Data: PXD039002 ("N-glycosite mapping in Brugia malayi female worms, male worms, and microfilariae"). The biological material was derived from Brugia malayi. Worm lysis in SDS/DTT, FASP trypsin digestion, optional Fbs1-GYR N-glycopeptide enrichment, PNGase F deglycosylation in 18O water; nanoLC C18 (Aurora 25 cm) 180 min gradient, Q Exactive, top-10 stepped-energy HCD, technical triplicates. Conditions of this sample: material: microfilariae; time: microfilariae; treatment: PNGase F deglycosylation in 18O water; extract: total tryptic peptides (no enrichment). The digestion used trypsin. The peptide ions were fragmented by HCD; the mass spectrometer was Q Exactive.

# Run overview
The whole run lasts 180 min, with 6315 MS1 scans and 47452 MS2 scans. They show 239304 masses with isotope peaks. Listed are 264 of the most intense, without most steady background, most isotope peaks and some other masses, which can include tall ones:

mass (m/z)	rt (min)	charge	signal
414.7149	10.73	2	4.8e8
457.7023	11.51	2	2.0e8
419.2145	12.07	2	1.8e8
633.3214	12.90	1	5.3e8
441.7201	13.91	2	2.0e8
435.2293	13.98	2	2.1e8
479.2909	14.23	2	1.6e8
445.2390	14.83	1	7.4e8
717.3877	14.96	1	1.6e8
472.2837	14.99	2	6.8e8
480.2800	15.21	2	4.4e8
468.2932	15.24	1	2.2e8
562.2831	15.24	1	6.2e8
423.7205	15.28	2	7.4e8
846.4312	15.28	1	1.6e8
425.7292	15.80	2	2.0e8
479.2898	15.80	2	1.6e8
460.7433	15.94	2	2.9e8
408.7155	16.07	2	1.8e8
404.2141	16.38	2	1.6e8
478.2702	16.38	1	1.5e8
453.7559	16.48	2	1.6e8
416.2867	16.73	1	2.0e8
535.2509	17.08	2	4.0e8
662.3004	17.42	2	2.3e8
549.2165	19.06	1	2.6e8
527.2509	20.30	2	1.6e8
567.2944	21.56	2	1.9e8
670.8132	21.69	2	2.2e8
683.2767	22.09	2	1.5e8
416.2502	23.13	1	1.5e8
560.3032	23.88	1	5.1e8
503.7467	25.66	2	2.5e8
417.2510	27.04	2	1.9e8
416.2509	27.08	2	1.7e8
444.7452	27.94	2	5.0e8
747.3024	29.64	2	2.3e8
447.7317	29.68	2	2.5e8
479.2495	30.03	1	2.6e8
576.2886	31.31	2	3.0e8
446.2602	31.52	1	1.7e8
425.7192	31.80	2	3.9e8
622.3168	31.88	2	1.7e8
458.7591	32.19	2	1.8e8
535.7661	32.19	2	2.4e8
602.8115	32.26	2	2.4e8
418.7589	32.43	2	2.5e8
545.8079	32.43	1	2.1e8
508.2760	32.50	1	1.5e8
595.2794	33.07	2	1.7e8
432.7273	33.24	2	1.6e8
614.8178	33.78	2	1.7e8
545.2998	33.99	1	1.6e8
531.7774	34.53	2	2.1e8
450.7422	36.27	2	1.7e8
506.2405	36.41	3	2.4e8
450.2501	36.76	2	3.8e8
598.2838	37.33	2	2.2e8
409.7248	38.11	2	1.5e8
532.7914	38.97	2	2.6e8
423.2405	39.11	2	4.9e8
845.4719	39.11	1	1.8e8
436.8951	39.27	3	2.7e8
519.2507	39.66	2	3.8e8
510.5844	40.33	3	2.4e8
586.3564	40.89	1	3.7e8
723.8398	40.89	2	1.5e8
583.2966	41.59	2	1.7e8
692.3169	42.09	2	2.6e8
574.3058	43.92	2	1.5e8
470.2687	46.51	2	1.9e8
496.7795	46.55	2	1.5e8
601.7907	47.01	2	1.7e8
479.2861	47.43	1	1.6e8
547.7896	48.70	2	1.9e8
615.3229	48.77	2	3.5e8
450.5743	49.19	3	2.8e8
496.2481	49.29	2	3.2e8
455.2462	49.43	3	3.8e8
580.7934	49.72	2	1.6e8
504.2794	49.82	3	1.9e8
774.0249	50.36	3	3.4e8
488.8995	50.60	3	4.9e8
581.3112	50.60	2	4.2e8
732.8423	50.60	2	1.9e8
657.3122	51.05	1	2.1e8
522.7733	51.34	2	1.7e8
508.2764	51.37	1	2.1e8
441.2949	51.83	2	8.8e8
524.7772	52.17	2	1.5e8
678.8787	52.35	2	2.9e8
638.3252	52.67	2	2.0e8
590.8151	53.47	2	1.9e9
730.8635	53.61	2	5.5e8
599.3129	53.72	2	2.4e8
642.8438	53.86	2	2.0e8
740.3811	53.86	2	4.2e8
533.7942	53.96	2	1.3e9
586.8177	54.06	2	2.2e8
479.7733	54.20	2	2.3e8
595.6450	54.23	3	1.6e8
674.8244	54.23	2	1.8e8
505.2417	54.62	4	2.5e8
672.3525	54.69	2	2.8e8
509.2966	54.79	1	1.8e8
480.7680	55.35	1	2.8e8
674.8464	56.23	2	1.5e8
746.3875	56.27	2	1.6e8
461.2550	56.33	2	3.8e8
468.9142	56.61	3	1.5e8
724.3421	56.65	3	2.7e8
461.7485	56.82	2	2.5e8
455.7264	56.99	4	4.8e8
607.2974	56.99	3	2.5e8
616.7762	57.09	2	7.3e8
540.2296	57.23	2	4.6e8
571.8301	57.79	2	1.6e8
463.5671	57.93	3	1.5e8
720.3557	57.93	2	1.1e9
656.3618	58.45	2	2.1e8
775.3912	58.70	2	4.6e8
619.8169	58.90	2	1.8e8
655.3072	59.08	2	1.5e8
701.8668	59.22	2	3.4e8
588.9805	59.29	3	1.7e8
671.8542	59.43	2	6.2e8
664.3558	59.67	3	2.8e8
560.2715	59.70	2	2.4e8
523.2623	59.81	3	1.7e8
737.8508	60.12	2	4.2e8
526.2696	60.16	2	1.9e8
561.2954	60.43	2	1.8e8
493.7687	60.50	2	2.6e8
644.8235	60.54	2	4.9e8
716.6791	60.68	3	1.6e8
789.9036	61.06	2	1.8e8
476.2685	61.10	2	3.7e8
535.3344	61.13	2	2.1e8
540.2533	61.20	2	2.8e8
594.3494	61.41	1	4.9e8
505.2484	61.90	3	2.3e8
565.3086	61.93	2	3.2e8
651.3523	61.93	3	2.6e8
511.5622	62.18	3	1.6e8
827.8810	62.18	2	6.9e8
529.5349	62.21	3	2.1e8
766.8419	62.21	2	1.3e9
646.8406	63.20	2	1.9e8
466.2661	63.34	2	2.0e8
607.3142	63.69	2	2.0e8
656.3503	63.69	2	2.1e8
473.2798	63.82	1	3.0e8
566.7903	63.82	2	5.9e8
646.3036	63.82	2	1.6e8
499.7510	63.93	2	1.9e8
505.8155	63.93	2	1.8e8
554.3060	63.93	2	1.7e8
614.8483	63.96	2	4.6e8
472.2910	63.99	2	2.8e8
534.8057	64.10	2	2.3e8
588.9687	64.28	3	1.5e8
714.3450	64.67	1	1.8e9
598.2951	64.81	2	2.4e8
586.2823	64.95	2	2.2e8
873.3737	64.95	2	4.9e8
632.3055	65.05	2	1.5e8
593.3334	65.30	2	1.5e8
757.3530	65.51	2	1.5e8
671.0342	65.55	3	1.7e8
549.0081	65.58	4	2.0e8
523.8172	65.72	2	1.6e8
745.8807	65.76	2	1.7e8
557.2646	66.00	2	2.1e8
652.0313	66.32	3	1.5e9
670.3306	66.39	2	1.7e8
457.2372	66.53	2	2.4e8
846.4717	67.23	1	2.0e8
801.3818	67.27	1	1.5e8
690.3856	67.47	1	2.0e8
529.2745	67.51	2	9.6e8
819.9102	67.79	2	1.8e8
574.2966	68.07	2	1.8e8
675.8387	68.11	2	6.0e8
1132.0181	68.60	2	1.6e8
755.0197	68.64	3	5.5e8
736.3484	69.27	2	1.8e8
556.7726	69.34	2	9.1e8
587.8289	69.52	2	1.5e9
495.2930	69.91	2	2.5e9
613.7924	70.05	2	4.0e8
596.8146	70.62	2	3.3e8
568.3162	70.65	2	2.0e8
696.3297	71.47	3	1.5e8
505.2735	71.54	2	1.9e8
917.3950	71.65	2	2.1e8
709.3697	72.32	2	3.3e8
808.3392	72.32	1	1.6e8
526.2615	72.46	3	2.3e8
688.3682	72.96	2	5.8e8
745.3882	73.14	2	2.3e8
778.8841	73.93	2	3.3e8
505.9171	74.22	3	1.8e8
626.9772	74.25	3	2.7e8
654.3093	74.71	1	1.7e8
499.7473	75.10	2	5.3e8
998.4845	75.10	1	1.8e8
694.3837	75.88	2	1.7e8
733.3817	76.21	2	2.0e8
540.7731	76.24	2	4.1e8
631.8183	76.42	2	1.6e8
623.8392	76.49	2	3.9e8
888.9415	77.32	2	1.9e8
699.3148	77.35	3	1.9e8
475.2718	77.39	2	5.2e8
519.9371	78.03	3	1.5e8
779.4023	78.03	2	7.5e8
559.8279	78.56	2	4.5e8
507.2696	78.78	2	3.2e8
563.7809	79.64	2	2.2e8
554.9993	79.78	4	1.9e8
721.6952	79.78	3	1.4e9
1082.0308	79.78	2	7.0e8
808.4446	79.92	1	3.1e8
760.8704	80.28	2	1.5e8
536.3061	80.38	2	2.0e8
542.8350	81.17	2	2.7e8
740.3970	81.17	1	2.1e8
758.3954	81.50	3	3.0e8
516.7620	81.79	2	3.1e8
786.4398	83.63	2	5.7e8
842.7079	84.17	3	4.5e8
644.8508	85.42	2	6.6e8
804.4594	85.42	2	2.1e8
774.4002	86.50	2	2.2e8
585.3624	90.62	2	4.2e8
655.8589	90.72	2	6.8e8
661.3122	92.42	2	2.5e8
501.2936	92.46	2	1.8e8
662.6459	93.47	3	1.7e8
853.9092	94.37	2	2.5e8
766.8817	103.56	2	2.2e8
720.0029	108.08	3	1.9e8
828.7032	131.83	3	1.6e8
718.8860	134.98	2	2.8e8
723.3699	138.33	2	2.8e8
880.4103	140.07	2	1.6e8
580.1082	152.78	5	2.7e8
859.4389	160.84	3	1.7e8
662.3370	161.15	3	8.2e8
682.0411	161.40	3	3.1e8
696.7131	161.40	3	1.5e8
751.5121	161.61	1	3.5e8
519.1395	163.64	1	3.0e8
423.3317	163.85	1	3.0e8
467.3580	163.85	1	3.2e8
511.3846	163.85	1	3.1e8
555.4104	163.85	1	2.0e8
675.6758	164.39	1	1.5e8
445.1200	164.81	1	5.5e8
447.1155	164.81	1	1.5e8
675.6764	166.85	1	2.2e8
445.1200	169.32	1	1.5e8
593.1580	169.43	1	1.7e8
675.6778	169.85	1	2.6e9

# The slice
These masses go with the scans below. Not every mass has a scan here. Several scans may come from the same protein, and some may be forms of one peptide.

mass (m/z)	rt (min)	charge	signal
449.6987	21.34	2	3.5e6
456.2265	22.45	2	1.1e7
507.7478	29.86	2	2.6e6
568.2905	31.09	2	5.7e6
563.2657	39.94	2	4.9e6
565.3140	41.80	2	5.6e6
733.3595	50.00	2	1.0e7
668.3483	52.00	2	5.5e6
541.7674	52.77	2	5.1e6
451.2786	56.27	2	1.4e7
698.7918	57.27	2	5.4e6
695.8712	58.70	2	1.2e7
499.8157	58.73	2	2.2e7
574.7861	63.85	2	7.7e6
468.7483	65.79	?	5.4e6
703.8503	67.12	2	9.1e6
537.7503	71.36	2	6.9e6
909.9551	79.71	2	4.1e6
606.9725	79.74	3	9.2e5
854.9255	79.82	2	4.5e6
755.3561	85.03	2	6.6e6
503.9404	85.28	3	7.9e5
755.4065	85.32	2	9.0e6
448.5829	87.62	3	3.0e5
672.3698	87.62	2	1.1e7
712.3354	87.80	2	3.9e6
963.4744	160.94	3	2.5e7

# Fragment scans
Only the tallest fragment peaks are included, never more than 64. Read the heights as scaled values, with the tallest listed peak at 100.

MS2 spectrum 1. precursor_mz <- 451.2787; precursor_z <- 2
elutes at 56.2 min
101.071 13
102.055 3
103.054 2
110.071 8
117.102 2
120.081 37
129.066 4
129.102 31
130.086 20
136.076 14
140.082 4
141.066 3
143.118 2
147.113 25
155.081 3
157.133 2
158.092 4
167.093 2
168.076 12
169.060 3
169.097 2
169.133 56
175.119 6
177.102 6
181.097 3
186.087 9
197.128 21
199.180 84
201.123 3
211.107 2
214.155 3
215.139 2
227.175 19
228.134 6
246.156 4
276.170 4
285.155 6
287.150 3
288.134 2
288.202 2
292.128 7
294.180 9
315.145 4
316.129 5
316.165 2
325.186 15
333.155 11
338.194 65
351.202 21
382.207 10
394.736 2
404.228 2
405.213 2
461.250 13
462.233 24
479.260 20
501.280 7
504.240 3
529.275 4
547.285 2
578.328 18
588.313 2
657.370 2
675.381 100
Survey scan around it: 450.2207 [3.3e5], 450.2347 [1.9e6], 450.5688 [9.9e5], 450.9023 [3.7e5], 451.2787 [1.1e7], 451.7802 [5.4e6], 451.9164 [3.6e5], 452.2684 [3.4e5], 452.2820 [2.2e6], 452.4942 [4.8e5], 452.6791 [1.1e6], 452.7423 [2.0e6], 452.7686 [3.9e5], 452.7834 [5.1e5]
Leading candidate: LLPVQGFK
Certainty: secure, 99%
Runners-up: none
Marked peaks: {"147.11": "y1", "294.18": "y2", "351.20": "y3", "479.26": "y4", "578.33": "y5", "675.38": "y6", "338.19": "y6++", "394.74": "y7++", "227.18": "b2", "129.10": "y1-H2O", "130.09": "y1-NH3", "276.17": "y2-H2O", "461.25": "y4-H2O", "462.23": "y4-NH3", "199.18": "a2", "158.09": "internal QG-CO", "169.13": "internal PV-CO", "186.09": "internal QG", "197.13": "internal PV", "228.13": "internal VQ", "285.16": "internal VQG", "325.19": "internal PVQ", "333.16": "internal QGF", "382.21": "internal PVQG", "529.28": "internal PVQGF", "101.07": "imm Q", "120.08": "imm F"}

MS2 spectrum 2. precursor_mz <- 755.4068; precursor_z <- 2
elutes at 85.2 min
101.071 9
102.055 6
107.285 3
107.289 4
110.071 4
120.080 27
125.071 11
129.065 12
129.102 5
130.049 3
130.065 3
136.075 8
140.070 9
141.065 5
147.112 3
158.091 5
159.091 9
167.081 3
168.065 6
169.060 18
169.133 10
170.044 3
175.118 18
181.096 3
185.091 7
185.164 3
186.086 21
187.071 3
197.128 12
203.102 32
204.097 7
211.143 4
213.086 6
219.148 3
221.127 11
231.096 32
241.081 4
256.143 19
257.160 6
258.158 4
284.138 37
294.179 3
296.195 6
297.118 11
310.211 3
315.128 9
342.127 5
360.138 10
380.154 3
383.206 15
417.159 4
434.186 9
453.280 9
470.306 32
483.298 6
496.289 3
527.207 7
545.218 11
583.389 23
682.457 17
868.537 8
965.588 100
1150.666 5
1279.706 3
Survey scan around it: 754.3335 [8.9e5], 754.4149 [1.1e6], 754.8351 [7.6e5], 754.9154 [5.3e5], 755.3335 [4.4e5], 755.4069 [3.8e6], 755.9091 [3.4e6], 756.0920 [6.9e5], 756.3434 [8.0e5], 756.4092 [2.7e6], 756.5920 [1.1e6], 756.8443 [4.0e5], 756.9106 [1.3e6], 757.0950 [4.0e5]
Leading candidate: TEEGQPWVLPVVR
Certainty: secure, 99%
Runners-up: none
Marked peaks: {"175.12": "y1", "470.31": "y4", "583.39": "y5", "682.46": "y6", "868.54": "y7", "965.59": "y8", "483.30": "y8++", "1150.67": "y10", "1279.71": "y11", "231.10": "b2", "360.14": "b3", "417.16": "b4", "545.22": "b5", "158.09": "y1-NH3", "257.16": "y2-NH3", "453.28": "y4-NH3", "213.09": "b2-H2O", "342.13": "b3-H2O", "527.21": "b5-H2O", "203.10": "a2", "169.06": "internal EG-H2O", "169.13": "internal PV-CO", "186.09": "internal GQ", "187.07": "internal EG", "197.13": "internal PV", "211.14": "internal LP", "256.14": "internal PW-CO", "284.14": "internal PW", "296.20": "internal PVV", "297.12": "internal EGQ-H2O", "310.21": "internal VLP", "315.13": "internal EGQ", "383.21": "internal PWV", "496.29": "internal PWVL", "101.07": "imm Q", "102.06": "imm E", "159.09": "imm W"}

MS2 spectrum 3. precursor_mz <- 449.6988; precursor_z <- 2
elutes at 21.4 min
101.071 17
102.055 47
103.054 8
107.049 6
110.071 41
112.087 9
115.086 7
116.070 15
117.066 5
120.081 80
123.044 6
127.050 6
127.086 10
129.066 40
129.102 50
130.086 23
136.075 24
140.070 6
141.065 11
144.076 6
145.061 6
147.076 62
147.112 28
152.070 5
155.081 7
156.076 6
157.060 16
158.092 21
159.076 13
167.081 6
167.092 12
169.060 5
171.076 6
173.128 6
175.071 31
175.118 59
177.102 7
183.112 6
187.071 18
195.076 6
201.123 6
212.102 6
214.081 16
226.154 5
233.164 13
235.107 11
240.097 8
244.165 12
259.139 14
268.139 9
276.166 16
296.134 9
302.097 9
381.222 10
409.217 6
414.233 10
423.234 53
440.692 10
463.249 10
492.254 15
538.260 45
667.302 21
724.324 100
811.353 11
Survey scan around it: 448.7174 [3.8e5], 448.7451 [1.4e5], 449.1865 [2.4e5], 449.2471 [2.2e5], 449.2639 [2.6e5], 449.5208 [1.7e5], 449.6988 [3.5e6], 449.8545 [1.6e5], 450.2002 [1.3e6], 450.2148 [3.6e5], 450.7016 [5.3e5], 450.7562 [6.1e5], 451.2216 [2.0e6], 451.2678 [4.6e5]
Leading candidate: SSGEDFTR
Certainty: secure, 99%
Runners-up: none
Marked peaks: {"175.12": "y1", "276.17": "y2", "423.23": "y3", "538.26": "y4", "667.30": "y5", "724.32": "y6", "811.35": "y7", "175.07": "b2", "158.09": "y1-NH3", "259.14": "y2-NH3", "157.06": "b2-H2O", "214.08": "b3-H2O", "147.08": "a2", "440.69": "p-H2O++", "117.07": "internal SG-CO", "127.05": "internal SG-H2O", "145.06": "internal SG", "159.08": "internal GE-CO", "169.06": "internal GE-H2O", "187.07": "internal GE", "302.10": "internal GED", "102.06": "imm E", "112.09": "imm R-NH3", "120.08": "imm F"}

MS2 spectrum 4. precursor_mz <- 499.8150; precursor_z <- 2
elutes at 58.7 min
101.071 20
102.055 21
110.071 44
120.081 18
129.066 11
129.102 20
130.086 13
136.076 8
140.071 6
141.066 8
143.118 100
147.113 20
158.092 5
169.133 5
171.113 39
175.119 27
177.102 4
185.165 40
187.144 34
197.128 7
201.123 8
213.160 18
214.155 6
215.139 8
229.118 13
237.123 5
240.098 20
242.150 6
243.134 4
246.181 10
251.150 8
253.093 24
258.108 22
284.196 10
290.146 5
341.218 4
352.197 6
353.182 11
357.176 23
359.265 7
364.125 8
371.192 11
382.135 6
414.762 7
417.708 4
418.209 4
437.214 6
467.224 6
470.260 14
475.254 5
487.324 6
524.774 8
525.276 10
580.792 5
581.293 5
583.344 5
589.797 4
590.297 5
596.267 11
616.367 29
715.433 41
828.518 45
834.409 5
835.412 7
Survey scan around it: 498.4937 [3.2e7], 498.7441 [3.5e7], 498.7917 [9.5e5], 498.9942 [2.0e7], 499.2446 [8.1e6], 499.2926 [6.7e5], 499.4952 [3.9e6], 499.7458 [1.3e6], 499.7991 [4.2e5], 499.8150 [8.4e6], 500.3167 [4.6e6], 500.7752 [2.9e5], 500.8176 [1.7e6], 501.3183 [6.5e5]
Leading candidate: AVIVEQLVK
Certainty: secure, 99%
Runners-up: none
Marked peaks: {"147.11": "y1", "246.18": "y2", "359.27": "y3", "487.32": "y4", "616.37": "y5", "715.43": "y6", "828.52": "y7", "414.76": "y7++", "171.11": "b2", "284.20": "b3", "129.10": "y1-H2O", "130.09": "y1-NH3", "143.12": "a2", "341.22": "internal QLV", "353.18": "internal EQL-H2O", "357.18": "internal VEQ", "371.19": "internal EQL", "470.26": "internal IVEQ", "101.07": "imm Q", "102.06": "imm E"}

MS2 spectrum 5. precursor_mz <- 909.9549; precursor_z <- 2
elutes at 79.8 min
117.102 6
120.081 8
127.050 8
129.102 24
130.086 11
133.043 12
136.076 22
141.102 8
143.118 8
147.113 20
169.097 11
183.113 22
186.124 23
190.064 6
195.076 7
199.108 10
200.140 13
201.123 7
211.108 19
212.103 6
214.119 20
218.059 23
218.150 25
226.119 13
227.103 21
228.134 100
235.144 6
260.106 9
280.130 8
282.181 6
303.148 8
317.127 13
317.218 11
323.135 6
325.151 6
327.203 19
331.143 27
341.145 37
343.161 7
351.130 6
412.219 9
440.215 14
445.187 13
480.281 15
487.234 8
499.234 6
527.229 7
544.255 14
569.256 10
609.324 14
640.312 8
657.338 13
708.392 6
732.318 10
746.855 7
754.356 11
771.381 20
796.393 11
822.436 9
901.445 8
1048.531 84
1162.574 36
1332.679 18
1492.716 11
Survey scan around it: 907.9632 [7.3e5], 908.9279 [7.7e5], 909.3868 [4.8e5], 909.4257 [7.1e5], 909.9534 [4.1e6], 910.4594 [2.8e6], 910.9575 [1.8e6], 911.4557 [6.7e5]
Leading candidate: INVC[Carbamidomethyl]GLNPENVEYVAK
Certainty: secure, 99%
Runners-up: none
Marked peaks: {"147.11": "y1", "218.15": "y2", "317.22": "y3", "480.28": "y4", "609.32": "y5", "708.39": "y6", "822.44": "y7", "1048.53": "y9", "1162.57": "y10", "1332.68": "y12", "1492.72": "y13", "746.86": "y13++", "796.39": "y14++", "228.13": "b2", "327.20": "b3", "487.23": "b4", "544.26": "b5", "657.34": "b6", "771.38": "b7", "129.10": "y1-H2O", "130.09": "y1-NH3", "201.12": "y2-NH3", "211.11": "b2-NH3", "527.23": "b5-NH3", "640.31": "b6-NH3", "754.36": "b7-NH3", "200.14": "a2", "901.45": "p-NH3++", "186.12": "internal NV-CO", "190.06": "internal C[Carbamidomethyl]G-CO", "199.11": "internal PE-CO", "212.10": "internal NP", "214.12": "internal NV", "218.06": "internal C[Carbamidomethyl]G", "227.10": "internal PE", "260.11": "internal VC[Carbamidomethyl]", "317.13": "internal VC[Carbamidomethyl]G", "323.14": "internal NPE-H2O", "325.15": "internal ENV-H2O", "331.14": "internal C[Carbamidomethyl]GL", "341.15": "internal NPE", "343.16": "internal ENV", "440.22": "internal PENV", "445.19": "internal C[Carbamidomethyl]GLN", "569.26": "internal PENVE", "732.32": "internal PENVEY", "133.04": "imm C(cam)", "136.08": "imm Y"}

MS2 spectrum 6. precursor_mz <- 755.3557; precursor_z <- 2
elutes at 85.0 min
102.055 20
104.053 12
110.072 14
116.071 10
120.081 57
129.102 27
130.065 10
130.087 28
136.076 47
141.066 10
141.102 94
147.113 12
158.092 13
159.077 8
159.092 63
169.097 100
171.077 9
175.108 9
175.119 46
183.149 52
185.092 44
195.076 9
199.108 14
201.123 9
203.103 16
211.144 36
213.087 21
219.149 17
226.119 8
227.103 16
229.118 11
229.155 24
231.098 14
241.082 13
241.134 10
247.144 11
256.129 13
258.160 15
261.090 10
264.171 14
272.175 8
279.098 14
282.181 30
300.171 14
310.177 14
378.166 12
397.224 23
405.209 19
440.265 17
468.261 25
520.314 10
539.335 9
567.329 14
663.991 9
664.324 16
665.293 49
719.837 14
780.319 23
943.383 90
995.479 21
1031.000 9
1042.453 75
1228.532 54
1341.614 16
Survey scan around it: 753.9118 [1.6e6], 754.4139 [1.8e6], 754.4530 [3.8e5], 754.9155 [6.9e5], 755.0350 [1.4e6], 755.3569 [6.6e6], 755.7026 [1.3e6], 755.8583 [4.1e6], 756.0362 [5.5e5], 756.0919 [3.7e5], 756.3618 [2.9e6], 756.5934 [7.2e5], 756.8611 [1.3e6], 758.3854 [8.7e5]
Leading candidate: APLWVYDMETER
Certainty: secure, 99%
Runners-up: none
Marked peaks: {"175.12": "y1", "405.21": "y3", "665.29": "y5", "780.32": "y6", "943.38": "y7", "1042.45": "y8", "1228.53": "y9", "1341.61": "y10", "719.84": "y11++", "169.10": "b2", "282.18": "b3", "468.26": "b4", "567.33": "b5", "158.09": "y1-NH3", "264.17": "b3-H2O", "141.10": "a2", "440.27": "a4", "539.34": "a5", "183.15": "internal PL-CO", "203.10": "internal ET-CO", "211.14": "internal PL", "213.09": "internal ET-H2O", "231.10": "internal ET", "261.09": "internal ME", "272.18": "internal LW-CO", "279.10": "internal YD", "300.17": "internal LW", "378.17": "internal VYD", "397.22": "internal PLW", "102.06": "imm E", "104.05": "imm M", "136.08": "imm Y", "159.09": "imm W"}

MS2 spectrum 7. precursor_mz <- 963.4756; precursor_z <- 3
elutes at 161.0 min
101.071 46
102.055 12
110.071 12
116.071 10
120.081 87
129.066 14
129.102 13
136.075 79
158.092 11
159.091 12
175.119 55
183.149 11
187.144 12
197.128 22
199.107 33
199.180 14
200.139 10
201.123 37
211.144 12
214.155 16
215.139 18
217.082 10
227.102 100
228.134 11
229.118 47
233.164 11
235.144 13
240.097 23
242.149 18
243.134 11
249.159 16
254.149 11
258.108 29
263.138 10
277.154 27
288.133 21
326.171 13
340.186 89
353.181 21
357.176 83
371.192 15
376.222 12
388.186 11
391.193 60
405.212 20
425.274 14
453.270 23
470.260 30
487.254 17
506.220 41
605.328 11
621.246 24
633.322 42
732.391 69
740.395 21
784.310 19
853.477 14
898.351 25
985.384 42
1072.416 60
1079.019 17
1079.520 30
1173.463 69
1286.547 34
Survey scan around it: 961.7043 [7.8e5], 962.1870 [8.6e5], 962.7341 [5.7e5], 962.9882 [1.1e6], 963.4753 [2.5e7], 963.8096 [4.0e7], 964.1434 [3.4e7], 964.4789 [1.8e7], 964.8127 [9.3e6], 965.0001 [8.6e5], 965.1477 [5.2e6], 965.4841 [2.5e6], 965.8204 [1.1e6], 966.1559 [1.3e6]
Leading candidate: VEQLYVPELIFGTLLTSSNYDDSER
Certainty: secure, 99%
Runners-up: none
Marked peaks: {"175.12": "y1", "391.19": "y3", "506.22": "y4", "621.25": "y5", "784.31": "y6", "898.35": "y7", "985.38": "y8", "1072.42": "y9", "1173.46": "y10", "1286.55": "y11", "1079.02": "y19++", "229.12": "b2", "357.18": "b3", "470.26": "b4", "633.32": "b5", "732.39": "b6", "158.09": "y1-NH3", "201.12": "a2", "605.33": "a5", "187.14": "internal TL-CO", "197.13": "internal VP", "199.11": "internal PE-CO", "214.16": "internal QL-CO", "215.14": "internal TL", "217.08": "internal SE", "227.10": "internal PE", "235.14": "internal YV-CO", "240.10": "internal EQ-H2O", "242.15": "internal QL", "243.13": "internal EL", "249.16": "internal LY-CO", "258.11": "internal EQ", "263.14": "internal YV", "277.15": "internal LY", "326.17": "internal VPE", "340.19": "internal PEL", "353.18": "internal EQL-H2O", "371.19": "internal EQL", "376.22": "internal LYV", "405.21": "internal QLY", "453.27": "internal PELI", "101.07": "imm Q", "102.06": "imm E", "120.08": "imm F", "136.08": "imm Y", "1079.52": "y19++ iso1"}

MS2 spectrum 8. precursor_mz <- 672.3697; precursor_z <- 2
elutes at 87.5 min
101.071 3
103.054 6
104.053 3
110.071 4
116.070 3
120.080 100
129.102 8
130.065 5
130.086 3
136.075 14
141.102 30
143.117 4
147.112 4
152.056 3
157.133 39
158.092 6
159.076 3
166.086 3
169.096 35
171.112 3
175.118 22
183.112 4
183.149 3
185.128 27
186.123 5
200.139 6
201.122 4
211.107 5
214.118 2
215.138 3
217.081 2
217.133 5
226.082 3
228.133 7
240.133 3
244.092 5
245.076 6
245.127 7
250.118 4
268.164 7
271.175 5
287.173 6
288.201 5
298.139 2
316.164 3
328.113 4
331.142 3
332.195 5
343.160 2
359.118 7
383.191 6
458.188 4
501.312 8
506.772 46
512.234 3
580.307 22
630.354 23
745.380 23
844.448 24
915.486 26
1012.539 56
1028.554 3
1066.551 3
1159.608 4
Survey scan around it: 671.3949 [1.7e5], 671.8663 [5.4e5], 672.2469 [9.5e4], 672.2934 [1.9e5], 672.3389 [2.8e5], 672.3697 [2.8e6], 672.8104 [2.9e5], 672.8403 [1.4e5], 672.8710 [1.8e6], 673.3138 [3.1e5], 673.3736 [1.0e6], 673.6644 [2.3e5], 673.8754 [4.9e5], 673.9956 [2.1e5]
Leading candidate: ALFPAVDENVLR
Certainty: secure, 99%
Runners-up: none
Marked peaks: {"175.12": "y1", "288.20": "y2", "501.31": "y4", "630.35": "y5", "745.38": "y6", "844.45": "y7", "915.49": "y8", "1012.54": "y9", "506.77": "y9++", "1159.61": "y10", "580.31": "y10++", "185.13": "b2", "332.20": "b3", "158.09": "y1-NH3", "271.18": "y2-NH3", "157.13": "a2", "141.10": "internal PA-CO", "143.12": "internal AV-CO", "169.10": "internal PA", "171.11": "internal AV", "186.12": "internal NV-CO", "214.12": "internal NV", "217.08": "internal DE-CO", "217.13": "internal FP-CO", "226.08": "internal EN-H2O", "244.09": "internal EN", "245.08": "internal DE", "245.13": "internal FP", "268.16": "internal PAV", "316.16": "internal FPA", "343.16": "internal ENV", "359.12": "internal DEN", "383.19": "internal PAVD", "458.19": "internal VDEN", "512.23": "internal PAVDE", "120.08": "imm F"}

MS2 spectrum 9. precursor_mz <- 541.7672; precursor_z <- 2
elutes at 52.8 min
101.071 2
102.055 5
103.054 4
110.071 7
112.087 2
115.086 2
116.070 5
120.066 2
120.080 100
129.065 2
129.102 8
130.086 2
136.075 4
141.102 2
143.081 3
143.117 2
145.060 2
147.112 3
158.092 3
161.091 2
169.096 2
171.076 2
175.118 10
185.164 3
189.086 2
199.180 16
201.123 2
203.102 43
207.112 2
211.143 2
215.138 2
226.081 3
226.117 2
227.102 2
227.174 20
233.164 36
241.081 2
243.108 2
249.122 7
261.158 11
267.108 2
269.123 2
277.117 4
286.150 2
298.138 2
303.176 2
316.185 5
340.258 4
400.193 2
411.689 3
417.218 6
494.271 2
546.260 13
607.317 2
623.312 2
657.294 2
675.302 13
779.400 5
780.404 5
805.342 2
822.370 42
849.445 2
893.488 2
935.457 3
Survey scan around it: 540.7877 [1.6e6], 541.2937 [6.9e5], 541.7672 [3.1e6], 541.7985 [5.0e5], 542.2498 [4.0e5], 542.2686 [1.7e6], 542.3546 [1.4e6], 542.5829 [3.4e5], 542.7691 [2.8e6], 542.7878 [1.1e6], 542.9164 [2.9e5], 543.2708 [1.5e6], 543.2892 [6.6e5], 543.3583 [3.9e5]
Leading candidate: FLFEENQR
Certainty: secure, 99%
Runners-up: none
Marked peaks: {"175.12": "y1", "303.18": "y2", "417.22": "y3", "546.26": "y4", "675.30": "y5", "822.37": "y6", "411.69": "y6++", "935.46": "y7", "261.16": "b2", "158.09": "y1-NH3", "286.15": "y2-NH3", "400.19": "y3-NH3", "657.29": "y5-H2O", "805.34": "y6-NH3", "233.16": "a2", "243.11": "internal NQ", "249.12": "internal FE-CO", "277.12": "internal FE", "101.07": "imm Q", "102.06": "imm E", "112.09": "imm R-NH3", "120.08": "imm F"}

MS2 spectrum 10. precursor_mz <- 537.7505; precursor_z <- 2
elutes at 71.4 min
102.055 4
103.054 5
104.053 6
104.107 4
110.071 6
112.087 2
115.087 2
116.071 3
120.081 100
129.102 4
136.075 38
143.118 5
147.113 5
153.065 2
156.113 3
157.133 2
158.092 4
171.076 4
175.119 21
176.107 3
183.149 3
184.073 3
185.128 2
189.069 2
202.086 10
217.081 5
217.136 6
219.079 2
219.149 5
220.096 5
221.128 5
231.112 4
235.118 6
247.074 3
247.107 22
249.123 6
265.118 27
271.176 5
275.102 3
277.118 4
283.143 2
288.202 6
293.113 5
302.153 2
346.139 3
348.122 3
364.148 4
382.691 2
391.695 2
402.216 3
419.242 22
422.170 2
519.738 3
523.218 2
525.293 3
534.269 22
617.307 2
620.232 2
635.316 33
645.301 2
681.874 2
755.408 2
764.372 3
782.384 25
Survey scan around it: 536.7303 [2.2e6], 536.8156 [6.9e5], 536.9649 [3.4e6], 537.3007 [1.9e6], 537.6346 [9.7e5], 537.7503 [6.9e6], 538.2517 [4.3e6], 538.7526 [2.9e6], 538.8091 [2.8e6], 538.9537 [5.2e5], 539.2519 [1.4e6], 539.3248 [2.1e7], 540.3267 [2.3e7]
Leading candidate: EYFTDMIR
Certainty: secure, 99%
Runners-up: none
Marked peaks: {"175.12": "y1", "288.20": "y2", "419.24": "y3", "534.27": "y4", "635.32": "y5", "782.38": "y6", "391.70": "y6++", "293.11": "b2", "158.09": "y1-NH3", "271.18": "y2-NH3", "402.22": "y3-NH3", "617.31": "y5-H2O", "764.37": "y6-H2O", "382.69": "y6-H2O++", "275.10": "b2-H2O", "422.17": "b3-H2O", "523.22": "b4-H2O", "102.06": "a1", "265.12": "a2", "217.08": "internal TD", "219.08": "internal DM-CO", "221.13": "internal FT-CO", "231.11": "internal FT-H2O", "247.07": "internal DM", "249.12": "internal FT", "346.14": "internal FTD-H2O", "348.12": "internal TDM", "364.15": "internal FTD", "104.05": "imm M", "112.09": "imm R-NH3", "120.08": "imm F", "136.08": "imm Y"}

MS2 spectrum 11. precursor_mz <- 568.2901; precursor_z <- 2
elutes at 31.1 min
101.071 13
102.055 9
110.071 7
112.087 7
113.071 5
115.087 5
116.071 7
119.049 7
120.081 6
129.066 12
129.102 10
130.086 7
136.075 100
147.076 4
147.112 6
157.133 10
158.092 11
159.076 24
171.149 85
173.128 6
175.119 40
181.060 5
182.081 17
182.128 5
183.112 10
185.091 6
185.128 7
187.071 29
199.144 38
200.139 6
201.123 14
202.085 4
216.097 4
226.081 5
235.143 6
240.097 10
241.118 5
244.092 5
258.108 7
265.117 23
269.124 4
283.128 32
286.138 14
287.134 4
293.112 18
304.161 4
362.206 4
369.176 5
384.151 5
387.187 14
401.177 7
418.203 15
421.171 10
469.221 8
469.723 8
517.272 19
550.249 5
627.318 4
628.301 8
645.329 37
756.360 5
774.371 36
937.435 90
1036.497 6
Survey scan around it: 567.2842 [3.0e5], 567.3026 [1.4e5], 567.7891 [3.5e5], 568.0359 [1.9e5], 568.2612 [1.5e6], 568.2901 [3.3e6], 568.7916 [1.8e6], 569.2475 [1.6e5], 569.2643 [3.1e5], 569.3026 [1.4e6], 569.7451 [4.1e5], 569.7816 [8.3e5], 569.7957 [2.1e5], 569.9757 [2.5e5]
Leading candidate: VVYEQVNER
Certainty: secure, 99%
Runners-up: none
Marked peaks: {"175.12": "y1", "304.16": "y2", "418.20": "y3", "517.27": "y4", "645.33": "y5", "774.37": "y6", "937.44": "y7", "469.22": "y7++", "1036.50": "y8", "199.14": "b2", "362.21": "b3", "158.09": "y1-NH3", "287.13": "y2-NH3", "401.18": "y3-NH3", "627.32": "y5-H2O", "628.30": "y5-NH3", "756.36": "y6-H2O", "171.15": "a2", "216.10": "internal NE-CO", "226.08": "internal NE-H2O", "240.10": "internal EQ-H2O", "244.09": "internal NE", "258.11": "internal EQ", "265.12": "internal YE-CO", "293.11": "internal YE", "421.17": "internal YEQ", "101.07": "imm Q", "102.06": "imm E", "112.09": "imm R-NH3", "136.08": "imm Y", "469.72": "y7++ iso1"}

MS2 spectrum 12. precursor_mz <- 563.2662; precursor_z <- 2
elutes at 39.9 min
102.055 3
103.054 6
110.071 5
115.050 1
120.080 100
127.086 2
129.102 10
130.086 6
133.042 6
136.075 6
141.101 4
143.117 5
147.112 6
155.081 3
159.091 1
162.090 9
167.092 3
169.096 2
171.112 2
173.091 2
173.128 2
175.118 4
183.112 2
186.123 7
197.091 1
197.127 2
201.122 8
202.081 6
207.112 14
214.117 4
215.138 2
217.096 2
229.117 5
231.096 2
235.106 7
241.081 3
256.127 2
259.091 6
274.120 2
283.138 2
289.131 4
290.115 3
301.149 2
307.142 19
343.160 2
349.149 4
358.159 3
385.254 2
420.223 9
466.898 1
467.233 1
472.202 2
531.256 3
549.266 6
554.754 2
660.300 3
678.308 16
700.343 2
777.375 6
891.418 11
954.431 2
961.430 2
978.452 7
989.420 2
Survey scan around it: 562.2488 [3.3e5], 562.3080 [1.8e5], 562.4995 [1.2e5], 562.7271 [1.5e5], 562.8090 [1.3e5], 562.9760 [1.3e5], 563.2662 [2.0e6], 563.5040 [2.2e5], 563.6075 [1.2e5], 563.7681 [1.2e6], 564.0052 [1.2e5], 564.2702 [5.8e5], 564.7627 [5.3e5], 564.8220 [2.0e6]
Leading candidate: FSNVEEIC[Carbamidomethyl]K
Certainty: secure, 99%
Runners-up: none
Marked peaks: {"147.11": "y1", "307.14": "y2", "420.22": "y3", "549.27": "y4", "678.31": "y5", "777.38": "y6", "891.42": "y7", "978.45": "y8", "235.11": "b2", "349.15": "b3", "129.10": "y1-H2O", "130.09": "y1-NH3", "289.13": "y2-H2O", "290.12": "y2-NH3", "531.26": "y4-H2O", "660.30": "y5-H2O", "961.43": "y8-NH3", "217.10": "b2-H2O", "207.11": "a2", "554.75": "p-NH3++", "186.12": "internal NV-CO", "201.12": "internal VE-CO", "202.08": "internal SN", "214.12": "internal NV", "229.12": "internal VE", "231.10": "internal EE-CO", "241.08": "internal EE-H2O", "259.09": "internal EE", "274.12": "internal IC[Carbamidomethyl]", "283.14": "internal SNV-H2O", "301.15": "internal SNV", "343.16": "internal NVE", "358.16": "internal VEE", "472.20": "internal NVEE", "102.06": "imm E", "120.08": "imm F", "133.04": "imm C(cam)"}

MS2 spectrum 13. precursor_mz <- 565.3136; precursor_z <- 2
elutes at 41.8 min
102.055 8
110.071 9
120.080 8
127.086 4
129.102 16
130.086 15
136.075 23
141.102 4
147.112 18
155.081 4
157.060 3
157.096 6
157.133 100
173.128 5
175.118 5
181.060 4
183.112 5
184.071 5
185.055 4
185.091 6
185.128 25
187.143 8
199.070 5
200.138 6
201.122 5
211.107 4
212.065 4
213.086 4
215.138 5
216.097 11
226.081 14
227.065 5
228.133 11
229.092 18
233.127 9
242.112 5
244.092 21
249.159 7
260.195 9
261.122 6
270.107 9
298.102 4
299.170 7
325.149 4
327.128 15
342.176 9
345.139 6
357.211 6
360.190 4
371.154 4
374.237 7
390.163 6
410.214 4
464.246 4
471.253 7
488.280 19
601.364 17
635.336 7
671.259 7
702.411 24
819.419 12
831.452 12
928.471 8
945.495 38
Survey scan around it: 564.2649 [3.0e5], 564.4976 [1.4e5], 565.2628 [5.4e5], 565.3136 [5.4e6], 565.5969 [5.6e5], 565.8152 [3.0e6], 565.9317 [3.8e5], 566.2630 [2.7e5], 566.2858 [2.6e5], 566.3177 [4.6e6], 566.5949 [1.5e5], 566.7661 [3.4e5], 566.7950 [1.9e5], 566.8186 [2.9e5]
Leading candidate: AINETINNIK
Certainty: secure, 99%
Runners-up: none
Marked peaks: {"147.11": "y1", "260.20": "y2", "374.24": "y3", "488.28": "y4", "601.36": "y5", "702.41": "y6", "831.45": "y7", "945.50": "y8", "185.13": "b2", "299.17": "b3", "129.10": "y1-H2O", "130.09": "y1-NH3", "357.21": "y3-NH3", "471.25": "y4-NH3", "928.47": "y8-NH3", "464.25": "y8-H2O++", "157.13": "a2", "187.14": "internal TI-CO", "200.14": "internal IN-CO", "215.14": "internal TI", "216.10": "internal NE-CO", "226.08": "internal NE-H2O", "228.13": "internal IN", "229.09": "internal NN", "244.09": "internal NE", "327.13": "internal NET-H2O", "342.18": "internal INN", "345.14": "internal NET", "102.06": "imm E"}

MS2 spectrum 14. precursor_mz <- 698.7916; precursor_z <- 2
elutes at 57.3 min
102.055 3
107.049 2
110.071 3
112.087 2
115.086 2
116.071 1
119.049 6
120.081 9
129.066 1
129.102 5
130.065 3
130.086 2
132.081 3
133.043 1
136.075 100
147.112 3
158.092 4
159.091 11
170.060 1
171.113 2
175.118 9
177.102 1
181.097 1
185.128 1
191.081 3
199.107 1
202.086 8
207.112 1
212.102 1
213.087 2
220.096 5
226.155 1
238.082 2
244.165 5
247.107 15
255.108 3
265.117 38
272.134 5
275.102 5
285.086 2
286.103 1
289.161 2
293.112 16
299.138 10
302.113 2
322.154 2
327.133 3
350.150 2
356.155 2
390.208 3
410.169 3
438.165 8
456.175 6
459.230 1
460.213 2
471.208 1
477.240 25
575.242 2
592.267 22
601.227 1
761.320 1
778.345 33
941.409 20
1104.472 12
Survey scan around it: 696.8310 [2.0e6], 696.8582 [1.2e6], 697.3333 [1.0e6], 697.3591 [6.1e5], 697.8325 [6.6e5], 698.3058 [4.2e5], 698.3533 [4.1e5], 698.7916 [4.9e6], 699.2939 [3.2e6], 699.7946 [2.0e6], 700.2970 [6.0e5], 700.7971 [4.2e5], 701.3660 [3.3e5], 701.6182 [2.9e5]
Leading candidate: EYYYWDSTNR
Certainty: secure, 99%
Runners-up: none
Marked peaks: {"175.12": "y1", "289.16": "y2", "390.21": "y3", "477.24": "y4", "592.27": "y5", "778.35": "y6", "941.41": "y7", "471.21": "y7++", "1104.47": "y8", "293.11": "b2", "456.18": "b3", "158.09": "y1-NH3", "272.13": "y2-NH3", "459.23": "y4-H2O", "460.21": "y4-NH3", "575.24": "y5-NH3", "761.32": "y6-NH3", "275.10": "b2-H2O", "438.17": "b3-H2O", "601.23": "b4-H2O", "102.06": "a1", "265.12": "a2", "299.14": "internal YY-CO", "302.11": "internal WD", "322.15": "internal YW-CO", "327.13": "internal YY", "350.15": "internal YW", "112.09": "imm R-NH3", "136.08": "imm Y", "159.09": "imm W"}

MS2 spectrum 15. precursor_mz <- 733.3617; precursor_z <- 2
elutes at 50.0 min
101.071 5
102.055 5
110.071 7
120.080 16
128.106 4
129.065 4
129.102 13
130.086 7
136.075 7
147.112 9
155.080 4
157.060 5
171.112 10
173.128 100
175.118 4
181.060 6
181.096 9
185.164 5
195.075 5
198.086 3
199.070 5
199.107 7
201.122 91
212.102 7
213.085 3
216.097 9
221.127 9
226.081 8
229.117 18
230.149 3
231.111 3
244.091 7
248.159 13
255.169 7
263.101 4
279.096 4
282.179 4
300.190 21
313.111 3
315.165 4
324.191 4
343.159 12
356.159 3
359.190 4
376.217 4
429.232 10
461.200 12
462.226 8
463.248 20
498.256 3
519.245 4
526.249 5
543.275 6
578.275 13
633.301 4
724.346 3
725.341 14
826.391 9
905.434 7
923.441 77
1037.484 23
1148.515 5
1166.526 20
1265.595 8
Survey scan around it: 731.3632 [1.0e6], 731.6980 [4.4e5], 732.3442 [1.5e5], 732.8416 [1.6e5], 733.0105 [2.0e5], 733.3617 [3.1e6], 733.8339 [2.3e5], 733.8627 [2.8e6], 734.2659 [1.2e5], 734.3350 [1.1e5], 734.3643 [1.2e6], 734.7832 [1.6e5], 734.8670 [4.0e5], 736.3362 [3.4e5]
Leading candidate: SLVENPTFDSQTK
Certainty: secure, 99%
Runners-up: none
Marked peaks: {"147.11": "y1", "248.16": "y2", "376.22": "y3", "463.25": "y4", "578.28": "y5", "725.34": "y6", "826.39": "y7", "923.44": "y8", "462.23": "y8++", "1037.48": "y9", "519.25": "y9++", "1166.53": "y10", "1265.60": "y11", "633.30": "y11++", "201.12": "b2", "300.19": "b3", "429.23": "b4", "543.28": "b5", "129.10": "y1-H2O", "130.09": "y1-NH3", "230.15": "y2-H2O", "359.19": "y3-NH3", "905.43": "y8-H2O", "1148.52": "y10-H2O", "282.18": "b3-H2O", "526.25": "b5-NH3", "173.13": "a2", "724.35": "p-H2O++", "171.11": "internal PT-CO", "181.10": "internal PT-H2O", "198.09": "internal SQ-H2O", "199.11": "internal PT", "212.10": "internal NP", "216.10": "internal SQ", "226.08": "internal EN-H2O", "229.12": "internal VE", "244.09": "internal EN", "263.10": "internal FD", "343.16": "internal VEN", "461.20": "internal PTFD", "101.07": "imm Q", "102.06": "imm E", "120.08": "imm F"}

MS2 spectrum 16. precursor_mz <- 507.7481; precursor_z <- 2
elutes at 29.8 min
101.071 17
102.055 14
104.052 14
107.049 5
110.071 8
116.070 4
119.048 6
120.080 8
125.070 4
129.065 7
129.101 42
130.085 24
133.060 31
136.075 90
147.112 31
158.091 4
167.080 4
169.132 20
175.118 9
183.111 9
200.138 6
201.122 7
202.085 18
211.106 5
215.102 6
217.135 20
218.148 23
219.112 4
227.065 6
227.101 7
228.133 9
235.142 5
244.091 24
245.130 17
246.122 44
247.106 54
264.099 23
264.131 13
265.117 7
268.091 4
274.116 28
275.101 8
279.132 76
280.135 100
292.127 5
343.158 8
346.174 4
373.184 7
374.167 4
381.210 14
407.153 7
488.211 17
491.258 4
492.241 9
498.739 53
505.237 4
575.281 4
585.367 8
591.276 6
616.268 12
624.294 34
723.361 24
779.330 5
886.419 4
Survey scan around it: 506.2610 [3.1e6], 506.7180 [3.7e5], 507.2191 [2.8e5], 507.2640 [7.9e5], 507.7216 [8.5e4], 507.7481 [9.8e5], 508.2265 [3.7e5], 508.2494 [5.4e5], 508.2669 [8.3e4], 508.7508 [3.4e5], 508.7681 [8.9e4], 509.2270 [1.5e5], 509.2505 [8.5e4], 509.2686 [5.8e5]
Leading candidate: QYVDQYAK
Certainty: secure, 99%
Runners-up: none
Marked peaks: {"147.11": "y1", "218.15": "y2", "381.21": "y3", "624.29": "y5", "723.36": "y6", "886.42": "y7", "292.13": "b2", "129.10": "y1-H2O", "130.09": "y1-NH3", "200.14": "y2-H2O", "201.12": "y2-NH3", "491.26": "y4-H2O", "492.24": "y4-NH3", "274.12": "b2-H2O", "275.10": "b2-NH3", "373.18": "b3-H2O", "374.17": "b3-NH3", "488.21": "b4-H2O", "616.27": "b5-H2O", "779.33": "b6-H2O", "101.07": "a1", "264.13": "a2", "498.74": "p-H2O++", "343.16": "internal VDQ", "407.15": "internal DQY", "136.08": "imm Y"}

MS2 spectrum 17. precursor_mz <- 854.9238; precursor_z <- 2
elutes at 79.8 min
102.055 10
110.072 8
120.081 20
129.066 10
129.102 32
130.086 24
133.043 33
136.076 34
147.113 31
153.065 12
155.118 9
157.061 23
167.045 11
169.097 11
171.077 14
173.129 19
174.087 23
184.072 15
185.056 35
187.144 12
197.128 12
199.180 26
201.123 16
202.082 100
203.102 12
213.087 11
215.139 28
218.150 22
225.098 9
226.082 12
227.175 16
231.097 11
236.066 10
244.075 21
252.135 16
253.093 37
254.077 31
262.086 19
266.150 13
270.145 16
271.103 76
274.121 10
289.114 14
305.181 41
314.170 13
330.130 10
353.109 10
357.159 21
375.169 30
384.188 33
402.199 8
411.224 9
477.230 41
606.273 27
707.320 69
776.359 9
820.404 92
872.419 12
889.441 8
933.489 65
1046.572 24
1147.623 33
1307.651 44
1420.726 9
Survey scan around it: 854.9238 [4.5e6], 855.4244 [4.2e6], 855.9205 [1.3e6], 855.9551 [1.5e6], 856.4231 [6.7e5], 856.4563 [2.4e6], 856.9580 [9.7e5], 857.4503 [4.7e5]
Leading candidate: NSSLC[Carbamidomethyl]TLILTEGDSAK
Certainty: secure, 99%
Runners-up: none
Marked peaks: {"147.11": "y1", "218.15": "y2", "305.18": "y3", "477.23": "y5", "606.27": "y6", "707.32": "y7", "820.40": "y8", "933.49": "y9", "1046.57": "y10", "1147.62": "y11", "1307.65": "y12", "1420.73": "y13", "202.08": "b2", "289.11": "b3", "402.20": "b4", "776.36": "b7", "889.44": "b8", "129.10": "y1-H2O", "130.09": "y1-NH3", "201.12": "y2-NH3", "184.07": "b2-H2O", "185.06": "b2-NH3", "271.10": "b3-H2O", "384.19": "b4-H2O", "872.42": "b8-NH3", "174.09": "a2", "187.14": "internal TL-CO", "197.13": "internal TL-H2O", "199.18": "internal LI-CO", "203.10": "internal TE-CO", "213.09": "internal TE-H2O", "215.14": "internal TL", "227.18": "internal LI", "231.10": "internal TE", "244.08": "internal C[Carbamidomethyl]T-H2O", "262.09": "internal C[Carbamidomethyl]T", "274.12": "internal LC[Carbamidomethyl]", "357.16": "internal LC[Carbamidomethyl]T-H2O", "375.17": "internal LC[Carbamidomethyl]T", "102.06": "imm E", "133.04": "imm C(cam)"}

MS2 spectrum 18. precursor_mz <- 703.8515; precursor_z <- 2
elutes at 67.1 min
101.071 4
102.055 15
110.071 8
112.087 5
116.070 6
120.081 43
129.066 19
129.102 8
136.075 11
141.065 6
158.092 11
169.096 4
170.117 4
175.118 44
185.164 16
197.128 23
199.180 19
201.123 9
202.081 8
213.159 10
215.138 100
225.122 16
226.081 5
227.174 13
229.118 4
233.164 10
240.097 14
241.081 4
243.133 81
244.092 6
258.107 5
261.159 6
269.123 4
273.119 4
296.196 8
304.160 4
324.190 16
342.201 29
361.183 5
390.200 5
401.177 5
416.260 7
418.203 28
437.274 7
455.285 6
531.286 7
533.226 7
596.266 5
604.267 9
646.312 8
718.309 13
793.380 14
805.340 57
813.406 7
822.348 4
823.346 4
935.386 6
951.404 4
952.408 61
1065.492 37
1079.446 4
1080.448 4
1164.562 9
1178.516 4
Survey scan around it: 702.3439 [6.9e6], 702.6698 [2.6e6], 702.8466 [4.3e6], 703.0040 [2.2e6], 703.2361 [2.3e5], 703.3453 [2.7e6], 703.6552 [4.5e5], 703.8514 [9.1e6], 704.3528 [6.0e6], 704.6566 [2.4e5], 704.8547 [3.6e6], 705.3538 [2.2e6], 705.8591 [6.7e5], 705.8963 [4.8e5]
Leading candidate: ELVLFSNADNER
Certainty: secure, 99%
Runners-up: none
Marked peaks: {"175.12": "y1", "304.16": "y2", "418.20": "y3", "533.23": "y4", "604.27": "y5", "718.31": "y6", "805.34": "y7", "952.41": "y8", "1065.49": "y9", "1164.56": "y10", "243.13": "b2", "342.20": "b3", "455.29": "b4", "158.09": "y1-NH3", "401.18": "y3-NH3", "935.39": "y8-NH3", "225.12": "b2-H2O", "324.19": "b3-H2O", "437.27": "b4-H2O", "102.06": "a1", "215.14": "a2", "185.16": "internal LV-CO", "202.08": "internal SN", "213.16": "internal LV", "226.08": "internal NE-H2O", "233.16": "internal LF-CO", "244.09": "internal NE", "261.16": "internal LF", "273.12": "internal SNA", "112.09": "imm R-NH3", "120.08": "imm F"}
Looks chimeric with: EQENLFDDIQR, 2+, precursor 703.83. Ions: b2 258.11, y3 416.26, y4 531.29, y5 646.31, y6 793.38

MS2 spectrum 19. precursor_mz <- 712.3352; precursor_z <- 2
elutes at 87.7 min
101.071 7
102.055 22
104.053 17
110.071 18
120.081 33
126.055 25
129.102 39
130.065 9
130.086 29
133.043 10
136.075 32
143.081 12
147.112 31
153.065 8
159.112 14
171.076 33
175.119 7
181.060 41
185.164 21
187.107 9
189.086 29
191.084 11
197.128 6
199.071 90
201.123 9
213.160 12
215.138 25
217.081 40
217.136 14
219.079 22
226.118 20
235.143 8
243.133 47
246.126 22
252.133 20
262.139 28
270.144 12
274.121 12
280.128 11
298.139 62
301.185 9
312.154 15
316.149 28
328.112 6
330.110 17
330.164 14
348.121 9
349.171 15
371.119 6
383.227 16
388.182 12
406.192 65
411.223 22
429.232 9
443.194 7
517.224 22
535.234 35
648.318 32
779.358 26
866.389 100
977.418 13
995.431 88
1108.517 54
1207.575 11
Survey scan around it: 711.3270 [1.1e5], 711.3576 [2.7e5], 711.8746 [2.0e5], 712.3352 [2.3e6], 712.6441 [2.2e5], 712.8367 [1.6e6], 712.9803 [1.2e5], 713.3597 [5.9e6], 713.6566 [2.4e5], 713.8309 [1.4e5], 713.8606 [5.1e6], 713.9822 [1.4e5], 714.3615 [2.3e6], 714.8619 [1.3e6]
Leading candidate: ESVLESMLEGSDK
Certainty: secure, 99%
Runners-up: none
Marked peaks: {"147.11": "y1", "262.14": "y2", "349.17": "y3", "406.19": "y4", "535.23": "y5", "648.32": "y6", "779.36": "y7", "866.39": "y8", "995.43": "y9", "1108.52": "y10", "1207.58": "y11", "217.08": "b2", "316.15": "b3", "429.23": "b4", "129.10": "y1-H2O", "130.09": "y1-NH3", "388.18": "y4-H2O", "517.22": "y5-H2O", "977.42": "y9-H2O", "199.07": "b2-H2O", "298.14": "b3-H2O", "411.22": "b4-H2O", "102.06": "a1", "189.09": "a2", "159.11": "internal SV-CO", "185.16": "internal VL-CO", "187.11": "internal SV", "191.08": "internal SM-CO", "213.16": "internal VL", "215.14": "internal LE-CO", "219.08": "internal SM", "243.13": "internal LE", "312.15": "internal LES-H2O", "330.11": "internal ESM-H2O", "330.16": "internal LES", "348.12": "internal ESM", "104.05": "imm M"}

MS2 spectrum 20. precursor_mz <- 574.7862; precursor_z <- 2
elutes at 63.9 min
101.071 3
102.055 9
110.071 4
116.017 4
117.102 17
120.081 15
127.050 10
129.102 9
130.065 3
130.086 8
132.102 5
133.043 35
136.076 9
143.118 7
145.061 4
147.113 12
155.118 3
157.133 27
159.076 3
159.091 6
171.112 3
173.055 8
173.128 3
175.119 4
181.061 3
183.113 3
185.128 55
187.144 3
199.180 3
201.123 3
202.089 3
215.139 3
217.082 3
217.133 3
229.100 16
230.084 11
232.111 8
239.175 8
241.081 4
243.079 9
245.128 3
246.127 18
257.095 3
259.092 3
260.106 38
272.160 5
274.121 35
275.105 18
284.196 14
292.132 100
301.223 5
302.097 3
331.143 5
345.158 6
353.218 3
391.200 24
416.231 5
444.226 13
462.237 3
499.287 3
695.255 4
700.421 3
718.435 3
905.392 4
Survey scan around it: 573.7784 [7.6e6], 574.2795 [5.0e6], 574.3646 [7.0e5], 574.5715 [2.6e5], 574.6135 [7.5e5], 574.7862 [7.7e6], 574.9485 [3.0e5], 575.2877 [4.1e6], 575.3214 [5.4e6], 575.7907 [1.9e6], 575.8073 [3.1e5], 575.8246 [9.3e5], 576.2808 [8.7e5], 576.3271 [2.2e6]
Leading candidate: none found

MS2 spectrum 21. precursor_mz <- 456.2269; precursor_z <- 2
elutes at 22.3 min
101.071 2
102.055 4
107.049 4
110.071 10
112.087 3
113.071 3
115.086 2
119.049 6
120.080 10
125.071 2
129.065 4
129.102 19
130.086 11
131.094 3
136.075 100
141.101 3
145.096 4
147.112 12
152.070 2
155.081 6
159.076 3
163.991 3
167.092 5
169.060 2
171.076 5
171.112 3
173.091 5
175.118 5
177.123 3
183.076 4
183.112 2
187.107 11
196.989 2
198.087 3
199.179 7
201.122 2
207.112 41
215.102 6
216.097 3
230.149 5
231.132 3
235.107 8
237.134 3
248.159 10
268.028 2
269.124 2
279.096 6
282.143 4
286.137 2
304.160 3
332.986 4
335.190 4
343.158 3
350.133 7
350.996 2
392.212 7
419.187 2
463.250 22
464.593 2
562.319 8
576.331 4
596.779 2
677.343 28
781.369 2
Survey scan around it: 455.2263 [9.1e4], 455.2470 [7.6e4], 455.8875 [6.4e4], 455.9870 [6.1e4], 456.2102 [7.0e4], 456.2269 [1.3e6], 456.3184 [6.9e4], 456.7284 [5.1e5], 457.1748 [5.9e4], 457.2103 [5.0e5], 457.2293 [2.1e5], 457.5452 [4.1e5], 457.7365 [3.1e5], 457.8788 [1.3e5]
Leading candidate: AYDVAGSTK
Certainty: secure, 99%
Runners-up: none
Marked peaks: {"147.11": "y1", "248.16": "y2", "335.19": "y3", "392.21": "y4", "463.25": "y5", "562.32": "y6", "677.34": "y7", "235.11": "b2", "350.13": "b3", "129.10": "y1-H2O", "130.09": "y1-NH3", "230.15": "y2-H2O", "231.13": "y2-NH3", "207.11": "a2", "101.07": "internal AG-CO", "129.07": "internal AG", "171.11": "internal VA", "187.11": "internal DV-CO", "198.09": "internal AGS-H2O", "215.10": "internal DV", "216.10": "internal AGS", "279.10": "internal YD", "286.14": "internal DVA", "343.16": "internal DVAG", "136.08": "imm Y"}

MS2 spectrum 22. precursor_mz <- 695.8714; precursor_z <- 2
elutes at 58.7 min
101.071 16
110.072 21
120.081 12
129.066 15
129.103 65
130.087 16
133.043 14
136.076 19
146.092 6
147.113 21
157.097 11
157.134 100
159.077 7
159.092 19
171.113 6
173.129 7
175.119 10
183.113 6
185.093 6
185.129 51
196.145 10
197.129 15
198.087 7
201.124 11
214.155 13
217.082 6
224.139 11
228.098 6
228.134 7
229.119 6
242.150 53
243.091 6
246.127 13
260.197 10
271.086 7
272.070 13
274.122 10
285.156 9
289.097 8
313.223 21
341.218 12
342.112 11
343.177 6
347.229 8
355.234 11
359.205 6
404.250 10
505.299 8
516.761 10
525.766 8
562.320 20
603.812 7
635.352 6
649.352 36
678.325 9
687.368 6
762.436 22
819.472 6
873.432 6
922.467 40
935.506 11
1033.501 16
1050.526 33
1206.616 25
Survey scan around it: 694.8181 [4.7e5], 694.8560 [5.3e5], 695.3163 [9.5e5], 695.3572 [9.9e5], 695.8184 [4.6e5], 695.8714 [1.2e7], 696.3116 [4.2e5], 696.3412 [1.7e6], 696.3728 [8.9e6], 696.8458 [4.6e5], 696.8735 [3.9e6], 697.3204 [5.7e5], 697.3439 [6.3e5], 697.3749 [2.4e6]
Leading candidate: AIGVQC[Carbamidomethyl]LSGTGSLK
Certainty: secure, 99%
Runners-up: none
Marked peaks: {"147.11": "y1", "260.20": "y2", "347.23": "y3", "404.25": "y4", "505.30": "y5", "562.32": "y6", "649.35": "y7", "762.44": "y8", "922.47": "y9", "1050.53": "y10", "525.77": "y10++", "1206.62": "y12", "603.81": "y12++", "185.13": "b2", "242.15": "b3", "341.22": "b4", "129.10": "y1-H2O", "130.09": "y1-NH3", "1033.50": "y10-NH3", "516.76": "y10-H2O++", "224.14": "b3-H2O", "157.13": "a2", "214.16": "a3", "313.22": "a4", "157.10": "internal GV", "159.08": "internal GT", "171.11": "internal IG", "173.13": "internal LS-CO", "183.11": "internal LS-H2O", "201.12": "internal LS", "228.13": "internal VQ", "246.13": "internal C[Carbamidomethyl]L-CO", "274.12": "internal C[Carbamidomethyl]L", "285.16": "internal GVQ", "289.10": "internal QC[Carbamidomethyl]", "101.07": "imm Q", "133.04": "imm C(cam)"}

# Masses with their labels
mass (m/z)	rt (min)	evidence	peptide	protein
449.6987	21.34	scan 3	SSGEDFTR	DNA topoisomerase 2 (A0A0J9XU95)
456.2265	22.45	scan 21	AYDVAGSTK	DNA topoisomerase 2 (A0A0J9XU95)
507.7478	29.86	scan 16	QYVDQYAK	DNA topoisomerase 2 (A0A0J9XU95)
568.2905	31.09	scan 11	VVYEQVNER	DNA topoisomerase 2 (A0A0J9XU95)
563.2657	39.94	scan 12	FSNVEEIC[Carbamidomethyl]K	DNA topoisomerase 2 (A0A0J9XU95)
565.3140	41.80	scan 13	AINETINNIK	Aspartate aminotransferase (Q95VP1)
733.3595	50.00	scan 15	SLVENPTFDSQTK	DNA topoisomerase 2 (A0A0J9XU95)
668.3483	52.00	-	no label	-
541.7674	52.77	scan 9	FLFEENQR	DNA topoisomerase 2 (A0A0J9XU95)
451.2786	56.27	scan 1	LLPVQGFK	DNA topoisomerase 2 (A0A0J9XU95)
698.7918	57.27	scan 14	EYYYWDSTNR	Aspartate aminotransferase (Q95VP1)
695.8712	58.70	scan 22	AIGVQC[Carbamidomethyl]LSGTGSLK	Aspartate aminotransferase (Q95VP1)
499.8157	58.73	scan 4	AVIVEQLVK	DNA topoisomerase 2 (A0A0J9XU95)
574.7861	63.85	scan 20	no label	-
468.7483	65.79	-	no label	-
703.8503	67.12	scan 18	ELVLFSNADNER	DNA topoisomerase 2 (A0A0J9XU95)
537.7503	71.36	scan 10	EYFTDMIR	DNA topoisomerase 2 (A0A0J9XU95)
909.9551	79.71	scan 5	INVC[Carbamidomethyl]GLNPENVEYVAK	Aspartate aminotransferase (Q95VP1)
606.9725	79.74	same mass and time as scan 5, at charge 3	INVC[Carbamidomethyl]GLNPENVEYVAK	Aspartate aminotransferase (Q95VP1)
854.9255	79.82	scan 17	NSSLC[Carbamidomethyl]TLILTEGDSAK	DNA topoisomerase 2 (A0A0J9XU95)
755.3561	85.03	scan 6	APLWVYDMETER	DNA topoisomerase 2 (A0A0J9XU95)
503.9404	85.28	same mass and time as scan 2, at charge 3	TEEGQPWVLPVVR	Aspartate aminotransferase (Q95VP1)
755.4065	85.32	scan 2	TEEGQPWVLPVVR	Aspartate aminotransferase (Q95VP1)
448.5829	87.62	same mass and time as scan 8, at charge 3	ALFPAVDENVLR	DNA topoisomerase 2 (A0A0J9XU95)
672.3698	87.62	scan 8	ALFPAVDENVLR	DNA topoisomerase 2 (A0A0J9XU95)
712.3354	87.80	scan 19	ESVLESMLEGSDK	DNA topoisomerase 2 (A0A0J9XU95)
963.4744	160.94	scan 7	VEQLYVPELIFGTLLTSSNYDDSER	DNA topoisomerase 2 (A0A0J9XU95)

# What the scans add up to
- Scans 1, 3, 4, 6, 7, 8, 9, 10, 11, 12, 15, 16, 17, 18, 19 and 21: 16 peptides of DNA topoisomerase 2 (Bm5019, A0A0J9XU95). These scans cover residues 107-118, 181-205, 258-265, 292-300, 310-325, 337-345, 416-428, 501-516, 676-683, 752-763, 866-885, 987-999, 1062-1070 and 1121-1129 of its 1570 residues.
- Scans 2, 5, 13, 14 and 22: 5 peptides of Aspartate aminotransferase (Q95VP1). These scans cover residues 41-53, 97-110, 149-158 and 379-404 of its 404 residues.